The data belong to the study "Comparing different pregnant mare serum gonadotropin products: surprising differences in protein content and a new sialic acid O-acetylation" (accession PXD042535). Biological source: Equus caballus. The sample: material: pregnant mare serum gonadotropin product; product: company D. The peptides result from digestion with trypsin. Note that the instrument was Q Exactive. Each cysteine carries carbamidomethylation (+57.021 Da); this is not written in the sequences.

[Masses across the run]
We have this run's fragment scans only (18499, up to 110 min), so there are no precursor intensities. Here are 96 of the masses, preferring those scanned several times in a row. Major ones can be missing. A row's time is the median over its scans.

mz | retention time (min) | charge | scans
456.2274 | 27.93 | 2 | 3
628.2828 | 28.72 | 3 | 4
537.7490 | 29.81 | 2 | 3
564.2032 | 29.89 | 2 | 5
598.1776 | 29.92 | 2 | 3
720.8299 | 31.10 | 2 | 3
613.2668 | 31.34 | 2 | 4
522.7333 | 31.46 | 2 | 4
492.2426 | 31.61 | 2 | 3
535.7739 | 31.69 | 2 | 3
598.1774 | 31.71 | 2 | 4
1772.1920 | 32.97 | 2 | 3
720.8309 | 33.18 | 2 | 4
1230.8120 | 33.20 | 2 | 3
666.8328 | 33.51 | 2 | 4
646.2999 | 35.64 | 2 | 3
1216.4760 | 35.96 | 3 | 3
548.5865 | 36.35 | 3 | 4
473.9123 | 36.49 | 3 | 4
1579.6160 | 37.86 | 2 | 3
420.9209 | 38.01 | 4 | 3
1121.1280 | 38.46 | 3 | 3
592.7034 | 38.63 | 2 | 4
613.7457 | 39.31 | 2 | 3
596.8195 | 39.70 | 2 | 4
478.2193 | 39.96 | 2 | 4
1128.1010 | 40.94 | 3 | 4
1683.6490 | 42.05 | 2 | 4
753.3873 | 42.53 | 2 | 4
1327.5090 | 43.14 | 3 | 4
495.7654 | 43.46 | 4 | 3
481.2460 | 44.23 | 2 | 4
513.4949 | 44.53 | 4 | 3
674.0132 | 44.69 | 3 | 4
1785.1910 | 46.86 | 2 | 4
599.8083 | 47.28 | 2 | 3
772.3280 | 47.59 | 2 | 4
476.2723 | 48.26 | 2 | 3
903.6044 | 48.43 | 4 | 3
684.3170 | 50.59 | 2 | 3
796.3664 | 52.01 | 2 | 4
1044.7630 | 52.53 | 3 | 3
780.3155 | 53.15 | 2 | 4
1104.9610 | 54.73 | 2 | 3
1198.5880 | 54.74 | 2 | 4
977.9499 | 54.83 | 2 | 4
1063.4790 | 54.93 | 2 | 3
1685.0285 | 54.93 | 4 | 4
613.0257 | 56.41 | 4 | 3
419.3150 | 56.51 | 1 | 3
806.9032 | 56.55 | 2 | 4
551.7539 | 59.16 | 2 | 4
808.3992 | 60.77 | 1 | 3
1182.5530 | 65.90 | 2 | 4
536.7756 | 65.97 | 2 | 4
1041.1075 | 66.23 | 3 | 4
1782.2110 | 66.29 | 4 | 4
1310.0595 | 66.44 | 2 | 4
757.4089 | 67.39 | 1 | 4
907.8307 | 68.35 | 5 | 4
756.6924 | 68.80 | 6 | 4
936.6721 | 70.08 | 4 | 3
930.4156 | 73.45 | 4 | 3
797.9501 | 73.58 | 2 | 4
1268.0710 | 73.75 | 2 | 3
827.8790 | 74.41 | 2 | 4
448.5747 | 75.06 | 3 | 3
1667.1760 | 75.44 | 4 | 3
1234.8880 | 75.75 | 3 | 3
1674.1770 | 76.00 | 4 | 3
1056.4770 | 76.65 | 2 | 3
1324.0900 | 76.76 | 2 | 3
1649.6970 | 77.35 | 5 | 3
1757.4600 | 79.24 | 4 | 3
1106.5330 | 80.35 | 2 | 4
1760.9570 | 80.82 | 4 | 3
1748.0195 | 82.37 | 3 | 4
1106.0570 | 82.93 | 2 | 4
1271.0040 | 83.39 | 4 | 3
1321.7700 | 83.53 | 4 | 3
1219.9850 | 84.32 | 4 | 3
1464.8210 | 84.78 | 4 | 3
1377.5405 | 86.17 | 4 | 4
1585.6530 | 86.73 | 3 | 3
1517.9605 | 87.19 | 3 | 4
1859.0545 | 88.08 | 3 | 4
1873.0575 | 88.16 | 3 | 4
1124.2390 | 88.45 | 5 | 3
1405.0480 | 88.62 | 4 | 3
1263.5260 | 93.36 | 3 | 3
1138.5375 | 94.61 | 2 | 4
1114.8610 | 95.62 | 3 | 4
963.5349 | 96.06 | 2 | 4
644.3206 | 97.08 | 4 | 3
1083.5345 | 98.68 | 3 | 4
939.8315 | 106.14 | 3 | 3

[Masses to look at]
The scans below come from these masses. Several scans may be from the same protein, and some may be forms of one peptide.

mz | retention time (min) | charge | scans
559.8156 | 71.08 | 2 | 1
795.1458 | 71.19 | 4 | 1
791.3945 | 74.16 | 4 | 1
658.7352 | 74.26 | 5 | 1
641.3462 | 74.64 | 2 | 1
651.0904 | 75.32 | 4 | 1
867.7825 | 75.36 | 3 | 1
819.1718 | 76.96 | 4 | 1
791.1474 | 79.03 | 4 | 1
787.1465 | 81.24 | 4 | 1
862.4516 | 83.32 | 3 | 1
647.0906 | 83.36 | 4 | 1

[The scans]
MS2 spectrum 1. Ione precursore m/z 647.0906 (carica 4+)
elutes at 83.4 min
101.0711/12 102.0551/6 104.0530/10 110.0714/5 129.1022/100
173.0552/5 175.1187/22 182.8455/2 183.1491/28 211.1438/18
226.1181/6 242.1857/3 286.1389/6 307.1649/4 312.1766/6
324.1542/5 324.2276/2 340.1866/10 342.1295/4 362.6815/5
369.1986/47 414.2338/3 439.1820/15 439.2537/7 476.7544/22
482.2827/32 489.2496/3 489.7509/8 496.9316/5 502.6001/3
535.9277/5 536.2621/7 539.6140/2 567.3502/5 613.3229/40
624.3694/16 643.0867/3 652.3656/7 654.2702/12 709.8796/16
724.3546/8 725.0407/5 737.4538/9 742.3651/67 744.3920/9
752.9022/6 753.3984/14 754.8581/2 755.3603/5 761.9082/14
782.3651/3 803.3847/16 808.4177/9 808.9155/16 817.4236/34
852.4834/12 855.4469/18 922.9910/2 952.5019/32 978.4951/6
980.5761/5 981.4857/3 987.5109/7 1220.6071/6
Annotated peaks:
  175.1187 y1 +R
  312.1766 y2 +H
  369.1986 y3 +G
  482.2827 y4 +L
  613.3229 y5 +M
  307.1649 y5(2+)
  742.3651 y6 +E
  855.4469 y7 +L
  952.5019 y8 +P
  476.7544 y8(2+)
  754.8581 y13(2+)
  803.3847 y14(2+) +P
  535.9277 y14(3+)
  981.4857 y17(2+) +IDK
  173.0552 b2 +DG
  286.1389 b3 +L
  414.2338 b4 +K
  624.3694 b6 +PI
  737.4538 b7 +I
  852.4834 b8 +D
  980.5761 b9 +K
  652.3656 b12(2+) +PPE
  709.8796 b13(2+) +D
  753.3984 b14(2+) +S
  502.6001 b14(3+)
  817.4236 b15(2+) +Q
  724.3546 y6-18
  362.6815 y6-18(2+)
  744.3920 b14-18(2+)
  808.4177 b15-18(2+)
  808.9155 b15-17(2+)
  978.4951 b18-17(2+)
  183.1491 int. PI-28
  211.1438 int. PI
  226.1181 int. QP
  242.1857 int. LK
  324.1542 int. PPE
  324.2276 int. PII
  340.1866 int. PLE
  342.1295 int. PED
  439.1820 int. PPED
  439.2537 int. PIID
  567.3502 int. PIIDK
  654.2702 int. PPEDSQ
  101.0711 imm. Q
  102.0551 imm. E
  104.0530 imm. M
  110.0714 imm. H
  536.2621 y14(3+) M+1
Match: DGLKPIIDKPPEDSQPLEMLGHR
Chance of being right: 0.99

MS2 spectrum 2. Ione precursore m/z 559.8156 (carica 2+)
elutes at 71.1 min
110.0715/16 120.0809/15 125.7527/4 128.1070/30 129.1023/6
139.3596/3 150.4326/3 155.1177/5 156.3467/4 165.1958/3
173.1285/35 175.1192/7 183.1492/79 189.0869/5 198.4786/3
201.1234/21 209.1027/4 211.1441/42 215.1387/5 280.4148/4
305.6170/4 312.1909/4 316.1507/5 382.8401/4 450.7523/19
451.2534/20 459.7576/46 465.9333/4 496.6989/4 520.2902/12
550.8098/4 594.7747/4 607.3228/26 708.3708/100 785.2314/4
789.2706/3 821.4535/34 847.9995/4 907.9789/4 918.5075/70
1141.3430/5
Annotated peaks:
  175.1192 y1 +R
  520.2902 y4 +MTI
  607.3228 y5 +S
  708.3708 y6 +T
  821.4535 y7 +L
  918.5075 y8 +P
  459.7576 y8(2+)
  201.1234 b2 +VT
  450.7523 y8-18(2+)
  173.1285 a2
  550.8098 p-18(2+)
  183.1492 int. PL-28
  189.0869 int. TS
  211.1441 int. PL
  215.1387 int. LT
  312.1909 int. TPL
  451.2534 y8-18(2+) M+1
Match: VTPLTSMTIR
Chance of being right: 0.99

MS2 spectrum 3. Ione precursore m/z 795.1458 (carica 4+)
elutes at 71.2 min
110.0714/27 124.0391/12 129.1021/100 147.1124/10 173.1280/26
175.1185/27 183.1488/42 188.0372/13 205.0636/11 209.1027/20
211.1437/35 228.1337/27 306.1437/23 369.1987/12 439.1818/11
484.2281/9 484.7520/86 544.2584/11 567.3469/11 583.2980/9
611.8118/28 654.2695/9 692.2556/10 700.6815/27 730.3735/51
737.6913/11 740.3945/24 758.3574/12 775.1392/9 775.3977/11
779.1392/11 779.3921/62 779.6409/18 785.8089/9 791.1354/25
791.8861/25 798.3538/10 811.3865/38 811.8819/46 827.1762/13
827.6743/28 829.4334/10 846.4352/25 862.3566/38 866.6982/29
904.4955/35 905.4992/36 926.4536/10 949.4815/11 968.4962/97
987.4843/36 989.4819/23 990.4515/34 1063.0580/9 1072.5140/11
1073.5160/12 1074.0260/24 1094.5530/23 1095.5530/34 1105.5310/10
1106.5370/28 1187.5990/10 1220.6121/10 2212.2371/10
Annotated peaks:
  175.1185 y1 +R
  369.1987 y3 +GH
  758.3574 y6 +EM(ox)L
  968.4962 y8 +PL
  484.7520 y8(2+)
  811.3865 y14(2+)
  989.4819 y17(2+) +IDK
  1094.5530 y19(2+) +PI
  829.4334 y22(3+) +GLK
  205.0636 b2 +GM(ox)
  692.2556 b6
  862.3566 b8 +GL
  990.4515 b9 +K
  544.2584 b10(2+) +P
  1105.5310 b20(2+)
  904.4955 y8-64
  583.2980 y10-18(2+)
  926.4536 b9-64
  779.1392 p-64(4+)
  439.1818 int. PPED
  567.3469 int. PIIDK
  654.2695 int. PPEDSQ
  110.0714 imm. H
  811.8819 y14(2+) M+1
  905.4992 y8-64 M+1
Match: GM(ox)EDKDGLKPIIDKPPEDSQPLEM(ox)LGHR
Chance of being right: 0.90

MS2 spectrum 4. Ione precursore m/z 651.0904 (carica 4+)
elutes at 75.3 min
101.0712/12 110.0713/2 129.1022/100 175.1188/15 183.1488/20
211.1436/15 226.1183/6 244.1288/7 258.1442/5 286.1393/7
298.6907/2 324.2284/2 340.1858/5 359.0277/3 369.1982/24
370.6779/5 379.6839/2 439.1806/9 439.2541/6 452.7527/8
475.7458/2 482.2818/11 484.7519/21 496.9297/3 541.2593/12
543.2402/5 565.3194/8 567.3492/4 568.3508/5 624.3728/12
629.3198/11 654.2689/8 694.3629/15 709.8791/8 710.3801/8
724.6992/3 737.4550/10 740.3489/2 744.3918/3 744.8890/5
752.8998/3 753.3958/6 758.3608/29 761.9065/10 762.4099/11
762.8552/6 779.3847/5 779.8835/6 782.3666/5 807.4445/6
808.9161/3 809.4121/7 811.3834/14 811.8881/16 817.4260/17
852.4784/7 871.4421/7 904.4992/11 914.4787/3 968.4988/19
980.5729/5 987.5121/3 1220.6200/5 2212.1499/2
Against scan 1, this peptide measures about 16.00 Da heavier. The peaks in common include scan 1's b8, b9, b13(2+), b14(2+), b15(2+), y1, y3 and y4. Moved by the same mass, divided by the ion's charge: that scan's y5 to 629.3198, y6 to 758.3608, y7 to 871.4421, y8 to 968.4988, y8(2+) to 484.7519.
Annotated peaks:
  175.1188 y1 +R
  369.1982 y3 +GH
  482.2818 y4 +L
  629.3198 y5 +M(ox)
  758.3608 y6 +E
  379.6839 y6(2+)
  871.4421 y7 +L
  968.4988 y8 +P
  484.7519 y8(2+)
  762.8552 y13(2+)
  811.3834 y14(2+) +P
  541.2593 y14(3+)
  286.1393 b3 +DGL
  624.3728 b6 +KPI
  737.4550 b7 +I
  852.4784 b8 +D
  980.5729 b9 +K
  709.8791 b13(2+)
  753.3958 b14(2+) +S
  817.4260 b15(2+) +Q
  565.3194 y5-64
  694.3629 y6-64
  740.3489 y6-18
  370.6779 y6-18(2+)
  807.4445 y7-64
  904.4992 y8-64
  452.7527 y8-64(2+)
  475.7458 y8-18(2+)
  779.3847 y14-64(2+)
  744.3918 b14-18(2+)
  744.8890 b14-17(2+)
  808.9161 b15-17(2+)
  258.1442 a3
  183.1488 int. PI-28
  211.1436 int. PI
  226.1183 int. QP
  244.1288 int. DK
  324.2284 int. PII
  340.1858 int. PLE
  439.1806 int. PPED
  439.2541 int. PIID
  567.3492 int. PIIDK
  654.2689 int. PPEDSQ
  101.0712 imm. Q
  110.0713 imm. H
  710.3801 b13(2+) M+1
  779.8835 y14-64(2+) M+1
  811.8881 y14(2+) M+1
Match: DGLKPIIDKPPEDSQPLEM(ox)LGHR
Chance of being right: 0.99

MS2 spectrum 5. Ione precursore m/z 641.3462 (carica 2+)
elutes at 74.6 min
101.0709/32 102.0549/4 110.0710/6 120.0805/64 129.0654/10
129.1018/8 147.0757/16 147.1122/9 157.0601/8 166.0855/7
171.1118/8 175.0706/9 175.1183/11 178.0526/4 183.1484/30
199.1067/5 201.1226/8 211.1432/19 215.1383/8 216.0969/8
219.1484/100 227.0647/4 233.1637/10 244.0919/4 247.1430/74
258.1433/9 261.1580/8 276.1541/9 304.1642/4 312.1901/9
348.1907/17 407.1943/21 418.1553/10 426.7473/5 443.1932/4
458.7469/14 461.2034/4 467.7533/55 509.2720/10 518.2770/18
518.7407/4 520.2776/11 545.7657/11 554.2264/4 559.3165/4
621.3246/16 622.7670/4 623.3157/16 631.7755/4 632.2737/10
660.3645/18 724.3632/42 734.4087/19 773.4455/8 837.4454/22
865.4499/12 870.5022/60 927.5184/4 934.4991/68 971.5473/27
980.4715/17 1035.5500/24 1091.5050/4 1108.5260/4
Annotated peaks:
  175.1183 y1 +R
  623.3157 y5
  724.3632 y6 +T
  837.4454 y7 +L
  934.4991 y8 +P
  467.7533 y8(2+)
  1035.5500 y9 +T
  518.2770 y9(2+)
  247.1430 b2 +FV
  348.1907 b3 +T
  559.3165 y5-64
  660.3645 y6-64
  773.4455 y7-64
  870.5022 y8-64
  458.7469 y8-18(2+)
  971.5473 y9-64
  509.2720 y9-18(2+)
  219.1484 a2
  171.1118 int. TP-28
  183.1484 int. PL-28
  199.1067 int. TP
  201.1226 int. VT
  211.1432 int. PL
  215.1383 int. LT
  312.1901 int. TPL
  120.0805 imm. F
Match: FVTPLTSM(ox)TIR
Chance of being right: 0.99

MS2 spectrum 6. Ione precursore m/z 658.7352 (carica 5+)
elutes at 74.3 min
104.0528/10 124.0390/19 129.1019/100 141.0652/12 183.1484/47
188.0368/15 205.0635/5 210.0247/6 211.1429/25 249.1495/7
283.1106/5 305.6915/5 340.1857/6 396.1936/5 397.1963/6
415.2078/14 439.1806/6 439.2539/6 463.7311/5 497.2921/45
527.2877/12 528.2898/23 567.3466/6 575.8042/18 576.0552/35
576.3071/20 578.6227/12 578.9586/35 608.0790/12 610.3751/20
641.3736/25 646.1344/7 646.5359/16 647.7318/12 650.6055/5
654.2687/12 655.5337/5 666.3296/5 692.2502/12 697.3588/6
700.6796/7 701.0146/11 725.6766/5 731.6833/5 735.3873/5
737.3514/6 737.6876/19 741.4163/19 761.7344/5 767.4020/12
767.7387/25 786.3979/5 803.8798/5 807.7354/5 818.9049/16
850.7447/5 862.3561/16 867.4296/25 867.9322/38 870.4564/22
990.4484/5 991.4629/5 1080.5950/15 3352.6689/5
Relative to scan 3, this peptide measures about 112.09 Da heavier. Shared peaks include that scan's b2, b6, b8 and b9. Moved by the same mass, divided by the ion's charge: that scan's y6 to 870.4564 (y7 here), y8 to 1080.5950 (y9 here), y14(2+) to 867.4296 (y15(2+) here).
Annotated peaks:
  497.2921 y4
  249.1495 y4(2+)
  610.3751 y5 +L
  305.6915 y5(2+)
  741.4163 y6 +M
  870.4564 y7 +E
  1080.5950 y9 +PL
  818.9049 y14(2+)
  867.4296 y15(2+) +P
  578.6227 y15(3+)
  697.3588 y18(3+) +IDK
  767.4020 y20(3+) +PI
  205.0635 b2 +GM(ox)
  692.2502 b6
  862.3561 b8 +GL
  990.4484 b9 +K
  737.3514 b20(3+)
  129.1019 y1-18
  141.0652 b2-64
  340.1857 int. PLE
  439.1806 int. PPED
  439.2539 int. PIID
  567.3466 int. PIIDK
  654.2687 int. PPEDSQ
  104.0528 imm. M
  767.7387 y20(3+) M+1
  867.9322 y15(2+) M+1
Match: GM(ox)EDKDGLKPIIDKPPEDSQPLEMLGHRK
Chance of being right: 0.90

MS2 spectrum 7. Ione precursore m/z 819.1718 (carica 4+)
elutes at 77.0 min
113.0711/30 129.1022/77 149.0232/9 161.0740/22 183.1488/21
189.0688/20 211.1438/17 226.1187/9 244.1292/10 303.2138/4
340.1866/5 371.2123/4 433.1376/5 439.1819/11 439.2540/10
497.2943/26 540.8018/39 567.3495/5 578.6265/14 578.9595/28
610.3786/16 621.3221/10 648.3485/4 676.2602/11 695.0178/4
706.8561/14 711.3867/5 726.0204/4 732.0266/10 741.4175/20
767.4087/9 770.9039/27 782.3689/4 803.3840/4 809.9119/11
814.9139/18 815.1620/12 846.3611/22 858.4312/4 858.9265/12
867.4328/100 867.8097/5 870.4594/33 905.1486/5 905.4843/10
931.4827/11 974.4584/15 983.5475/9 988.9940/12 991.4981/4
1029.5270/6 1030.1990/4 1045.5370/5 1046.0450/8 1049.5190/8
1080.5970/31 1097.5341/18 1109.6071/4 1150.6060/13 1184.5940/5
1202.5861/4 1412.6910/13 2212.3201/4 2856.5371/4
Relative to scan 6, this peptide measures about 15.98 Da lighter. Shared peaks include scan 6's y4, y5, y6, y7, y9, y15(2+), y15(3+) and y20(3+). Shifted by that mass, divided by the ion's charge: scan 6's b6 to 676.2602, b8 to 846.3611, b9 to 974.4584, b20(3+) to 732.0266.
Annotated peaks:
  303.2138 y2 +RK
  497.2943 y4 +GH
  610.3786 y5 +L
  741.4175 y6 +M
  371.2123 y6(2+)
  870.4594 y7 +E
  983.5475 y8 +L
  1080.5970 y9 +P
  540.8018 y9(2+)
  648.3485 y11(2+) +SQ
  867.4328 y15(2+)
  578.6265 y15(3+)
  931.4827 y16(2+) +K
  621.3221 y16(3+)
  988.9940 y17(2+) +D
  1045.5370 y18(2+) +I
  1150.6060 y20(2+) +PI
  767.4087 y20(3+)
  905.1486 y24(3+)
  189.0688 b2 +GM
  433.1376 b4 +ED
  676.2602 b6 +KD
  846.3611 b8 +GL
  974.4584 b9 +K
  1184.5940 b11 +PI
  706.8561 b13(2+) +ID
  770.9039 b14(2+) +K
  1097.5341 b20(2+)
  732.0266 b20(3+)
  129.1022 y1-18
  858.4312 y15-18(2+)
  858.9265 y15-17(2+)
  161.0740 a2
  814.9139 p-17(4+)
  183.1488 int. PI-28
  211.1438 int. PI
  226.1187 int. QP
  244.1292 int. DK
  340.1866 int. PLE
  439.1819 int. PPED
  439.2540 int. PIID
  567.3495 int. PIIDK
  578.9595 y15(3+) M+1
  815.1620 p-17(4+) M+1
  905.4843 y24(3+) M+1
  1046.0450 y18(2+) M+1
Match: GMEDKDGLKPIIDKPPEDSQPLEMLGHRK
Chance of being right: 0.99

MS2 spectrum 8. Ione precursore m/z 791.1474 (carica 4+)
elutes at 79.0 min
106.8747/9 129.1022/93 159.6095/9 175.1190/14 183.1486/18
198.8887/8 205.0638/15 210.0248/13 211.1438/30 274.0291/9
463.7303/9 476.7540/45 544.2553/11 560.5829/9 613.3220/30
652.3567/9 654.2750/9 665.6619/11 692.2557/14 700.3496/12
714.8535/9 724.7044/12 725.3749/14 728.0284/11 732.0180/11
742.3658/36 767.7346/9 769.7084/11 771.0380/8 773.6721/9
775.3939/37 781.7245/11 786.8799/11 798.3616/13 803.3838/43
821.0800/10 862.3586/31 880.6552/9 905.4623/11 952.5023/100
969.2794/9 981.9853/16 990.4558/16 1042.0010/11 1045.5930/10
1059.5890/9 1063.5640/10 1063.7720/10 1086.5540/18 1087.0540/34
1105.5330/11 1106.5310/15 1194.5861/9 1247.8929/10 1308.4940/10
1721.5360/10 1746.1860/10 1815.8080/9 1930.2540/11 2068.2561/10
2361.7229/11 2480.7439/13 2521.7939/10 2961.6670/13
Against scan 3, the neutral mass is about 15.99 Da lighter. Recurring here: that scan's b2, b6, b8, b9, b10(2+), b20(2+) and y1. Moved by the same mass, divided by the ion's charge: scan 3's y6 to 742.3658, y8 to 952.5023, y8(2+) to 476.7540, y14(2+) to 803.3838, y19(2+) to 1086.5540.
Annotated peaks:
  175.1190 y1 +R
  613.3220 y5
  742.3658 y6 +E
  952.5023 y8 +PL
  476.7540 y8(2+)
  803.3838 y14(2+)
  1086.5540 y19(2+)
  724.7044 y19(3+)
  205.0638 b2 +GM(ox)
  692.2557 b6
  862.3586 b8 +GL
  990.4558 b9 +K
  544.2553 b10(2+) +P
  714.8535 b13(2+) +IID
  665.6619 b18(3+)
  1105.5330 b20(2+) +SQ
  769.7084 b21(3+) +P
  798.3616 b8-64
  786.8799 p-17(4+)
  183.1486 int. PI-28
  211.1438 int. PI
  654.2750 int. PPEDSQ
  1087.0540 y19(2+) M+1
Match: GM(ox)EDKDGLKPIIDKPPEDSQPLEMLGHR
Chance of being right: 0.90

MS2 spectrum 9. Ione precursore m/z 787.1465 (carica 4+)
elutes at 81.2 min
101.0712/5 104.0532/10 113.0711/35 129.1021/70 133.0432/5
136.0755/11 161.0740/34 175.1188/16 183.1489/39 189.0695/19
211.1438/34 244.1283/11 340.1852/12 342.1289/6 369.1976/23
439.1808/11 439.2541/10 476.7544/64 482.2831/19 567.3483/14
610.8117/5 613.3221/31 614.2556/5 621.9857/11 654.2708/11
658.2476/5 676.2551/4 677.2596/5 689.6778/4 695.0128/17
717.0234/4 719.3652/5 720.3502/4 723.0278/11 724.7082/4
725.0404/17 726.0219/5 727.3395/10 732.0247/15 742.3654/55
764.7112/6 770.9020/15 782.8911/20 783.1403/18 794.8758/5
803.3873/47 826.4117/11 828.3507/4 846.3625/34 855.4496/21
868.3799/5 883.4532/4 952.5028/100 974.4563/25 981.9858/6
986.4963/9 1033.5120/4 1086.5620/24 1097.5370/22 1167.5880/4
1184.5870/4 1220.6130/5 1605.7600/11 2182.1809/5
Against scan 8, the neutral mass is about 16.00 Da lighter. Recurring here: scan 8's y1, y5, y6, y8, y8(2+), y14(2+), y19(2+) and y19(3+). Moved by the same mass, divided by the ion's charge: that scan's b6 to 676.2551, b8 to 846.3625, b9 to 974.4563, b20(2+) to 1097.5370.
Annotated peaks:
  175.1188 y1 +R
  369.1976 y3 +GH
  482.2831 y4 +L
  613.3221 y5 +M
  742.3654 y6 +E
  855.4496 y7 +L
  952.5028 y8 +P
  476.7544 y8(2+)
  1167.5880 y10 +SQ
  1605.7600 y14
  803.3873 y14(2+)
  1086.5620 y19(2+)
  724.7082 y19(3+)
  986.4963 y26(3+)
  189.0695 b2 +GM
  676.2551 b6
  846.3625 b8 +GL
  974.4563 b9 +K
  1184.5870 b11 +PI
  770.9020 b14(2+) +IDK
  621.9857 b17(3+) +PPE
  1033.5120 b19(2+) +DS
  1097.5370 b20(2+) +Q
  732.0247 b20(3+)
  794.8758 y14-17(2+)
  658.2476 b6-18
  828.3507 b8-18
  161.0740 a2
  782.8911 p-17(4+)
  183.1489 int. PI-28
  211.1438 int. PI
  244.1283 int. DK
  340.1852 int. PLE
  342.1289 int. PED
  439.1808 int. PPED
  439.2541 int. PIID
  567.3483 int. PIIDK
  654.2708 int. PPEDSQ
  101.0712 imm. Q
  104.0532 imm. M
  783.1403 p-17(4+) M+1
Match: GMEDKDGLKPIIDKPPEDSQPLEMLGHR
Chance of being right: 0.99

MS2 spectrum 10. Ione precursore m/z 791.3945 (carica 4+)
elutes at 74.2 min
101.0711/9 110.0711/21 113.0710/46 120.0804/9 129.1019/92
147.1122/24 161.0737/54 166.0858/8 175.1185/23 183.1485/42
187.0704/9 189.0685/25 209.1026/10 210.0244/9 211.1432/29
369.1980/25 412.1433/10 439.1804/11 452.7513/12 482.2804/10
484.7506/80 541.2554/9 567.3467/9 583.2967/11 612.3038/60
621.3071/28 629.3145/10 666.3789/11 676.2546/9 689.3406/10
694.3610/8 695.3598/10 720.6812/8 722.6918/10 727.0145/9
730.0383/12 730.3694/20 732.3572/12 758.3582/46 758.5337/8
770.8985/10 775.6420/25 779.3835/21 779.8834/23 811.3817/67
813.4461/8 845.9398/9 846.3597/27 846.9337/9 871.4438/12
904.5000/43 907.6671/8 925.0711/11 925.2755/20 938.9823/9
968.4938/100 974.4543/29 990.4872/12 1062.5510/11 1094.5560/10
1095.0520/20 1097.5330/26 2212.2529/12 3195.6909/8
Annotated peaks:
  175.1185 y1 +R
  369.1980 y3 +GH
  482.2804 y4 +L
  629.3145 y5 +M(ox)
  758.3582 y6 +E
  871.4438 y7 +L
  968.4938 y8 +P
  484.7506 y8(2+)
  811.3817 y14(2+)
  541.2554 y14(3+)
  1094.5560 y19(2+)
  730.0383 y19(3+)
  189.0685 b2 +GM
  676.2546 b6
  846.3597 b8 +GL
  974.4543 b9 +K
  770.8985 b14(2+)
  689.3406 b19(3+)
  1097.5330 b20(2+) +Q
  694.3610 y6-64
  904.5000 y8-64
  452.7513 y8-64(2+)
  583.2967 y10-18(2+)
  779.3835 y14-64(2+)
  1062.5510 y19-64(2+)
  161.0737 a2
  183.1485 int. PI-28
  211.1432 int. PI
  439.1804 int. PPED
  567.3467 int. PIIDK
  101.0711 imm. Q
  110.0711 imm. H
  695.3598 y6-64 M+1
  730.3694 y19(3+) M+1
  779.8834 y14-64(2+) M+1
  1095.0520 y19(2+) M+1
Match: GMEDKDGLKPIIDKPPEDSQPLEM(ox)LGHR isolated at M+1
Chance of being right: 0.90

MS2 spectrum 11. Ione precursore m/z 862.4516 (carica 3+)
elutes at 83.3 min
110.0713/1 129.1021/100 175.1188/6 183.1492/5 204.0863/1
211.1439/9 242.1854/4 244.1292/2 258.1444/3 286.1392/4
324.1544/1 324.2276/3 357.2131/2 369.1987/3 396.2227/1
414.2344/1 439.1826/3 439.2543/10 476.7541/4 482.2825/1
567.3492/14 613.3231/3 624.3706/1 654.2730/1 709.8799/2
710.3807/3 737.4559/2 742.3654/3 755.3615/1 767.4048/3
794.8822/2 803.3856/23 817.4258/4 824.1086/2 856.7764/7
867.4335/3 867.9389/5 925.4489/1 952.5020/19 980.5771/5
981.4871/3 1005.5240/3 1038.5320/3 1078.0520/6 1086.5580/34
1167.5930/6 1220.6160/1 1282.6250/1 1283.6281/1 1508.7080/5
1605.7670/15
The same neutral mass as scan 1, in a different charge state and at about the same time. Shared peaks include scan 1's y3, y4, y5, y6, y8, y8(2+), y14(2+) and y17(2+).
Annotated peaks:
  175.1188 y1 +R
  369.1987 y3 +GH
  482.2825 y4 +L
  613.3231 y5 +M
  742.3654 y6 +E
  952.5020 y8 +PL
  476.7541 y8(2+)
  1167.5930 y10 +SQ
  1282.6250 y11 +D
  1508.7080 y13 +PE
  1605.7670 y14 +P
  803.3856 y14(2+)
  867.4335 y15(2+) +K
  981.4871 y17(2+) +ID
  1086.5580 y19(2+) +PI
  767.4048 y20(3+) +K
  824.1086 y22(3+) +GL
  286.1392 b3 +DGL
  414.2344 b4 +K
  624.3706 b6 +PI
  737.4559 b7 +I
  980.5771 b9 +DK
  709.8799 b13(2+)
  817.4258 b15(2+) +SQ
  1078.0520 y19-17(2+)
  396.2227 b4-18
  258.1444 a3
  856.7764 p-17(3+)
  183.1492 int. PI-28
  211.1439 int. PI
  242.1854 int. LK
  244.1292 int. DK
  324.1544 int. PPE
  324.2276 int. PII
  357.2131 int. IDK
  439.1826 int. PPED
  439.2543 int. PIID
  567.3492 int. PIIDK
  654.2730 int. PPEDSQ
  110.0713 imm. H
  710.3807 b13(2+) M+1
  867.9389 y15(2+) M+1
  1283.6281 y11 M+1
Match: DGLKPIIDKPPEDSQPLEMLGHR
Chance of being right: 0.99

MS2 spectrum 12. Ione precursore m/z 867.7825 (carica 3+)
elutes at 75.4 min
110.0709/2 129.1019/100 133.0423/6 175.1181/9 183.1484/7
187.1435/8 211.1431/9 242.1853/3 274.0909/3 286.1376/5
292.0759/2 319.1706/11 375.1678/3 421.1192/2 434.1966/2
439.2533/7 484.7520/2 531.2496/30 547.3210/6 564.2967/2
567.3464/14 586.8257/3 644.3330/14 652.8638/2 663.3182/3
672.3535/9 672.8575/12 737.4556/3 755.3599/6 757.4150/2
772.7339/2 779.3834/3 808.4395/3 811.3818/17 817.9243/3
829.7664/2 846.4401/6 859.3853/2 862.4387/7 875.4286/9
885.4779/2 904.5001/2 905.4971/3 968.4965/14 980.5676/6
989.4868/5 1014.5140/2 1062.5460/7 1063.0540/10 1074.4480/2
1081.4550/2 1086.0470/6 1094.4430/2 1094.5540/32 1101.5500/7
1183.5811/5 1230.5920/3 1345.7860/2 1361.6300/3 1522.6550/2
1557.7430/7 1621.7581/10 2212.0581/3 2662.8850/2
Same neutral mass as scan 4, in a different charge state and at about the same time. Shared peaks include scan 4's b3, b7, b9, y1, y8, y8(2+) and y14(2+).
Annotated peaks:
  175.1181 y1 +R
  968.4965 y8
  484.7520 y8(2+)
  1183.5811 y10 +SQ
  1621.7581 y14
  811.3818 y14(2+)
  875.4286 y15(2+) +K
  989.4868 y17(2+) +ID
  1094.5540 y19(2+) +PI
  772.7339 y20(3+) +K
  286.1376 b3 +DGL
  737.4556 b7
  980.5676 b9 +DK
  904.5001 y8-64
  779.3834 y14-64(2+)
  1086.0470 y19-17(2+)
  439.2533 int. PIID
  567.3464 int. PIIDK
  110.0709 imm. H
Match: DGLKPIIDKPPEDSQPLEM(ox)LGHR
Chance of being right: 0.90
Probable co-eluting peptide: TLCMESEQILPDGSR, 2+, precursor 868.40. Ions: y3 319.1706, b3 375.1678, y4 434.1966, y5 531.2496, y6 644.3330, y7 757.4150, y8 885.4779, y9 1014.5140, y10 1101.5500, y11 1230.5920, y12 1361.6300

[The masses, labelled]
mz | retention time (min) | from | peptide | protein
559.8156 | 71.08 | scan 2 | VTPLTSMTIR | ITIH1
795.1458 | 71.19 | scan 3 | GM(ox)EDKDGLKPIIDKPPEDSQPLEM(ox)LGHR | ITIH1
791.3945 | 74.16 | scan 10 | GMEDKDGLKPIIDKPPEDSQPLEM(ox)LGHR isolated at M+1 | ITIH1
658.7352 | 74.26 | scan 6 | GM(ox)EDKDGLKPIIDKPPEDSQPLEMLGHRK | ITIH1
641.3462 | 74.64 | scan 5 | FVTPLTSM(ox)TIR | ITIH1
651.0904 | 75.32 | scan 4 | DGLKPIIDKPPEDSQPLEM(ox)LGHR | ITIH1
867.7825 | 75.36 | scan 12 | DGLKPIIDKPPEDSQPLEM(ox)LGHR | ITIH1
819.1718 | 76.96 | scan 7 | GMEDKDGLKPIIDKPPEDSQPLEMLGHRK | ITIH1
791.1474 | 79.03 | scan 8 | GM(ox)EDKDGLKPIIDKPPEDSQPLEMLGHR | ITIH1
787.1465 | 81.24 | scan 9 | GMEDKDGLKPIIDKPPEDSQPLEMLGHR | ITIH1
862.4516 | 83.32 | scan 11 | DGLKPIIDKPPEDSQPLEMLGHR | ITIH1
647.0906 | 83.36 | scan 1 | DGLKPIIDKPPEDSQPLEMLGHR | ITIH1

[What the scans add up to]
- Scans 1, 2, 3, 4, 5, 6, 7, 8, 9, 10, 11 and 12: 5 peptides of Inter-alpha-trypsin inhibitor heavy chain H1 (ITIH1, A0A9L0S1S1). These scans cover residues 601-640 of its 908 residues.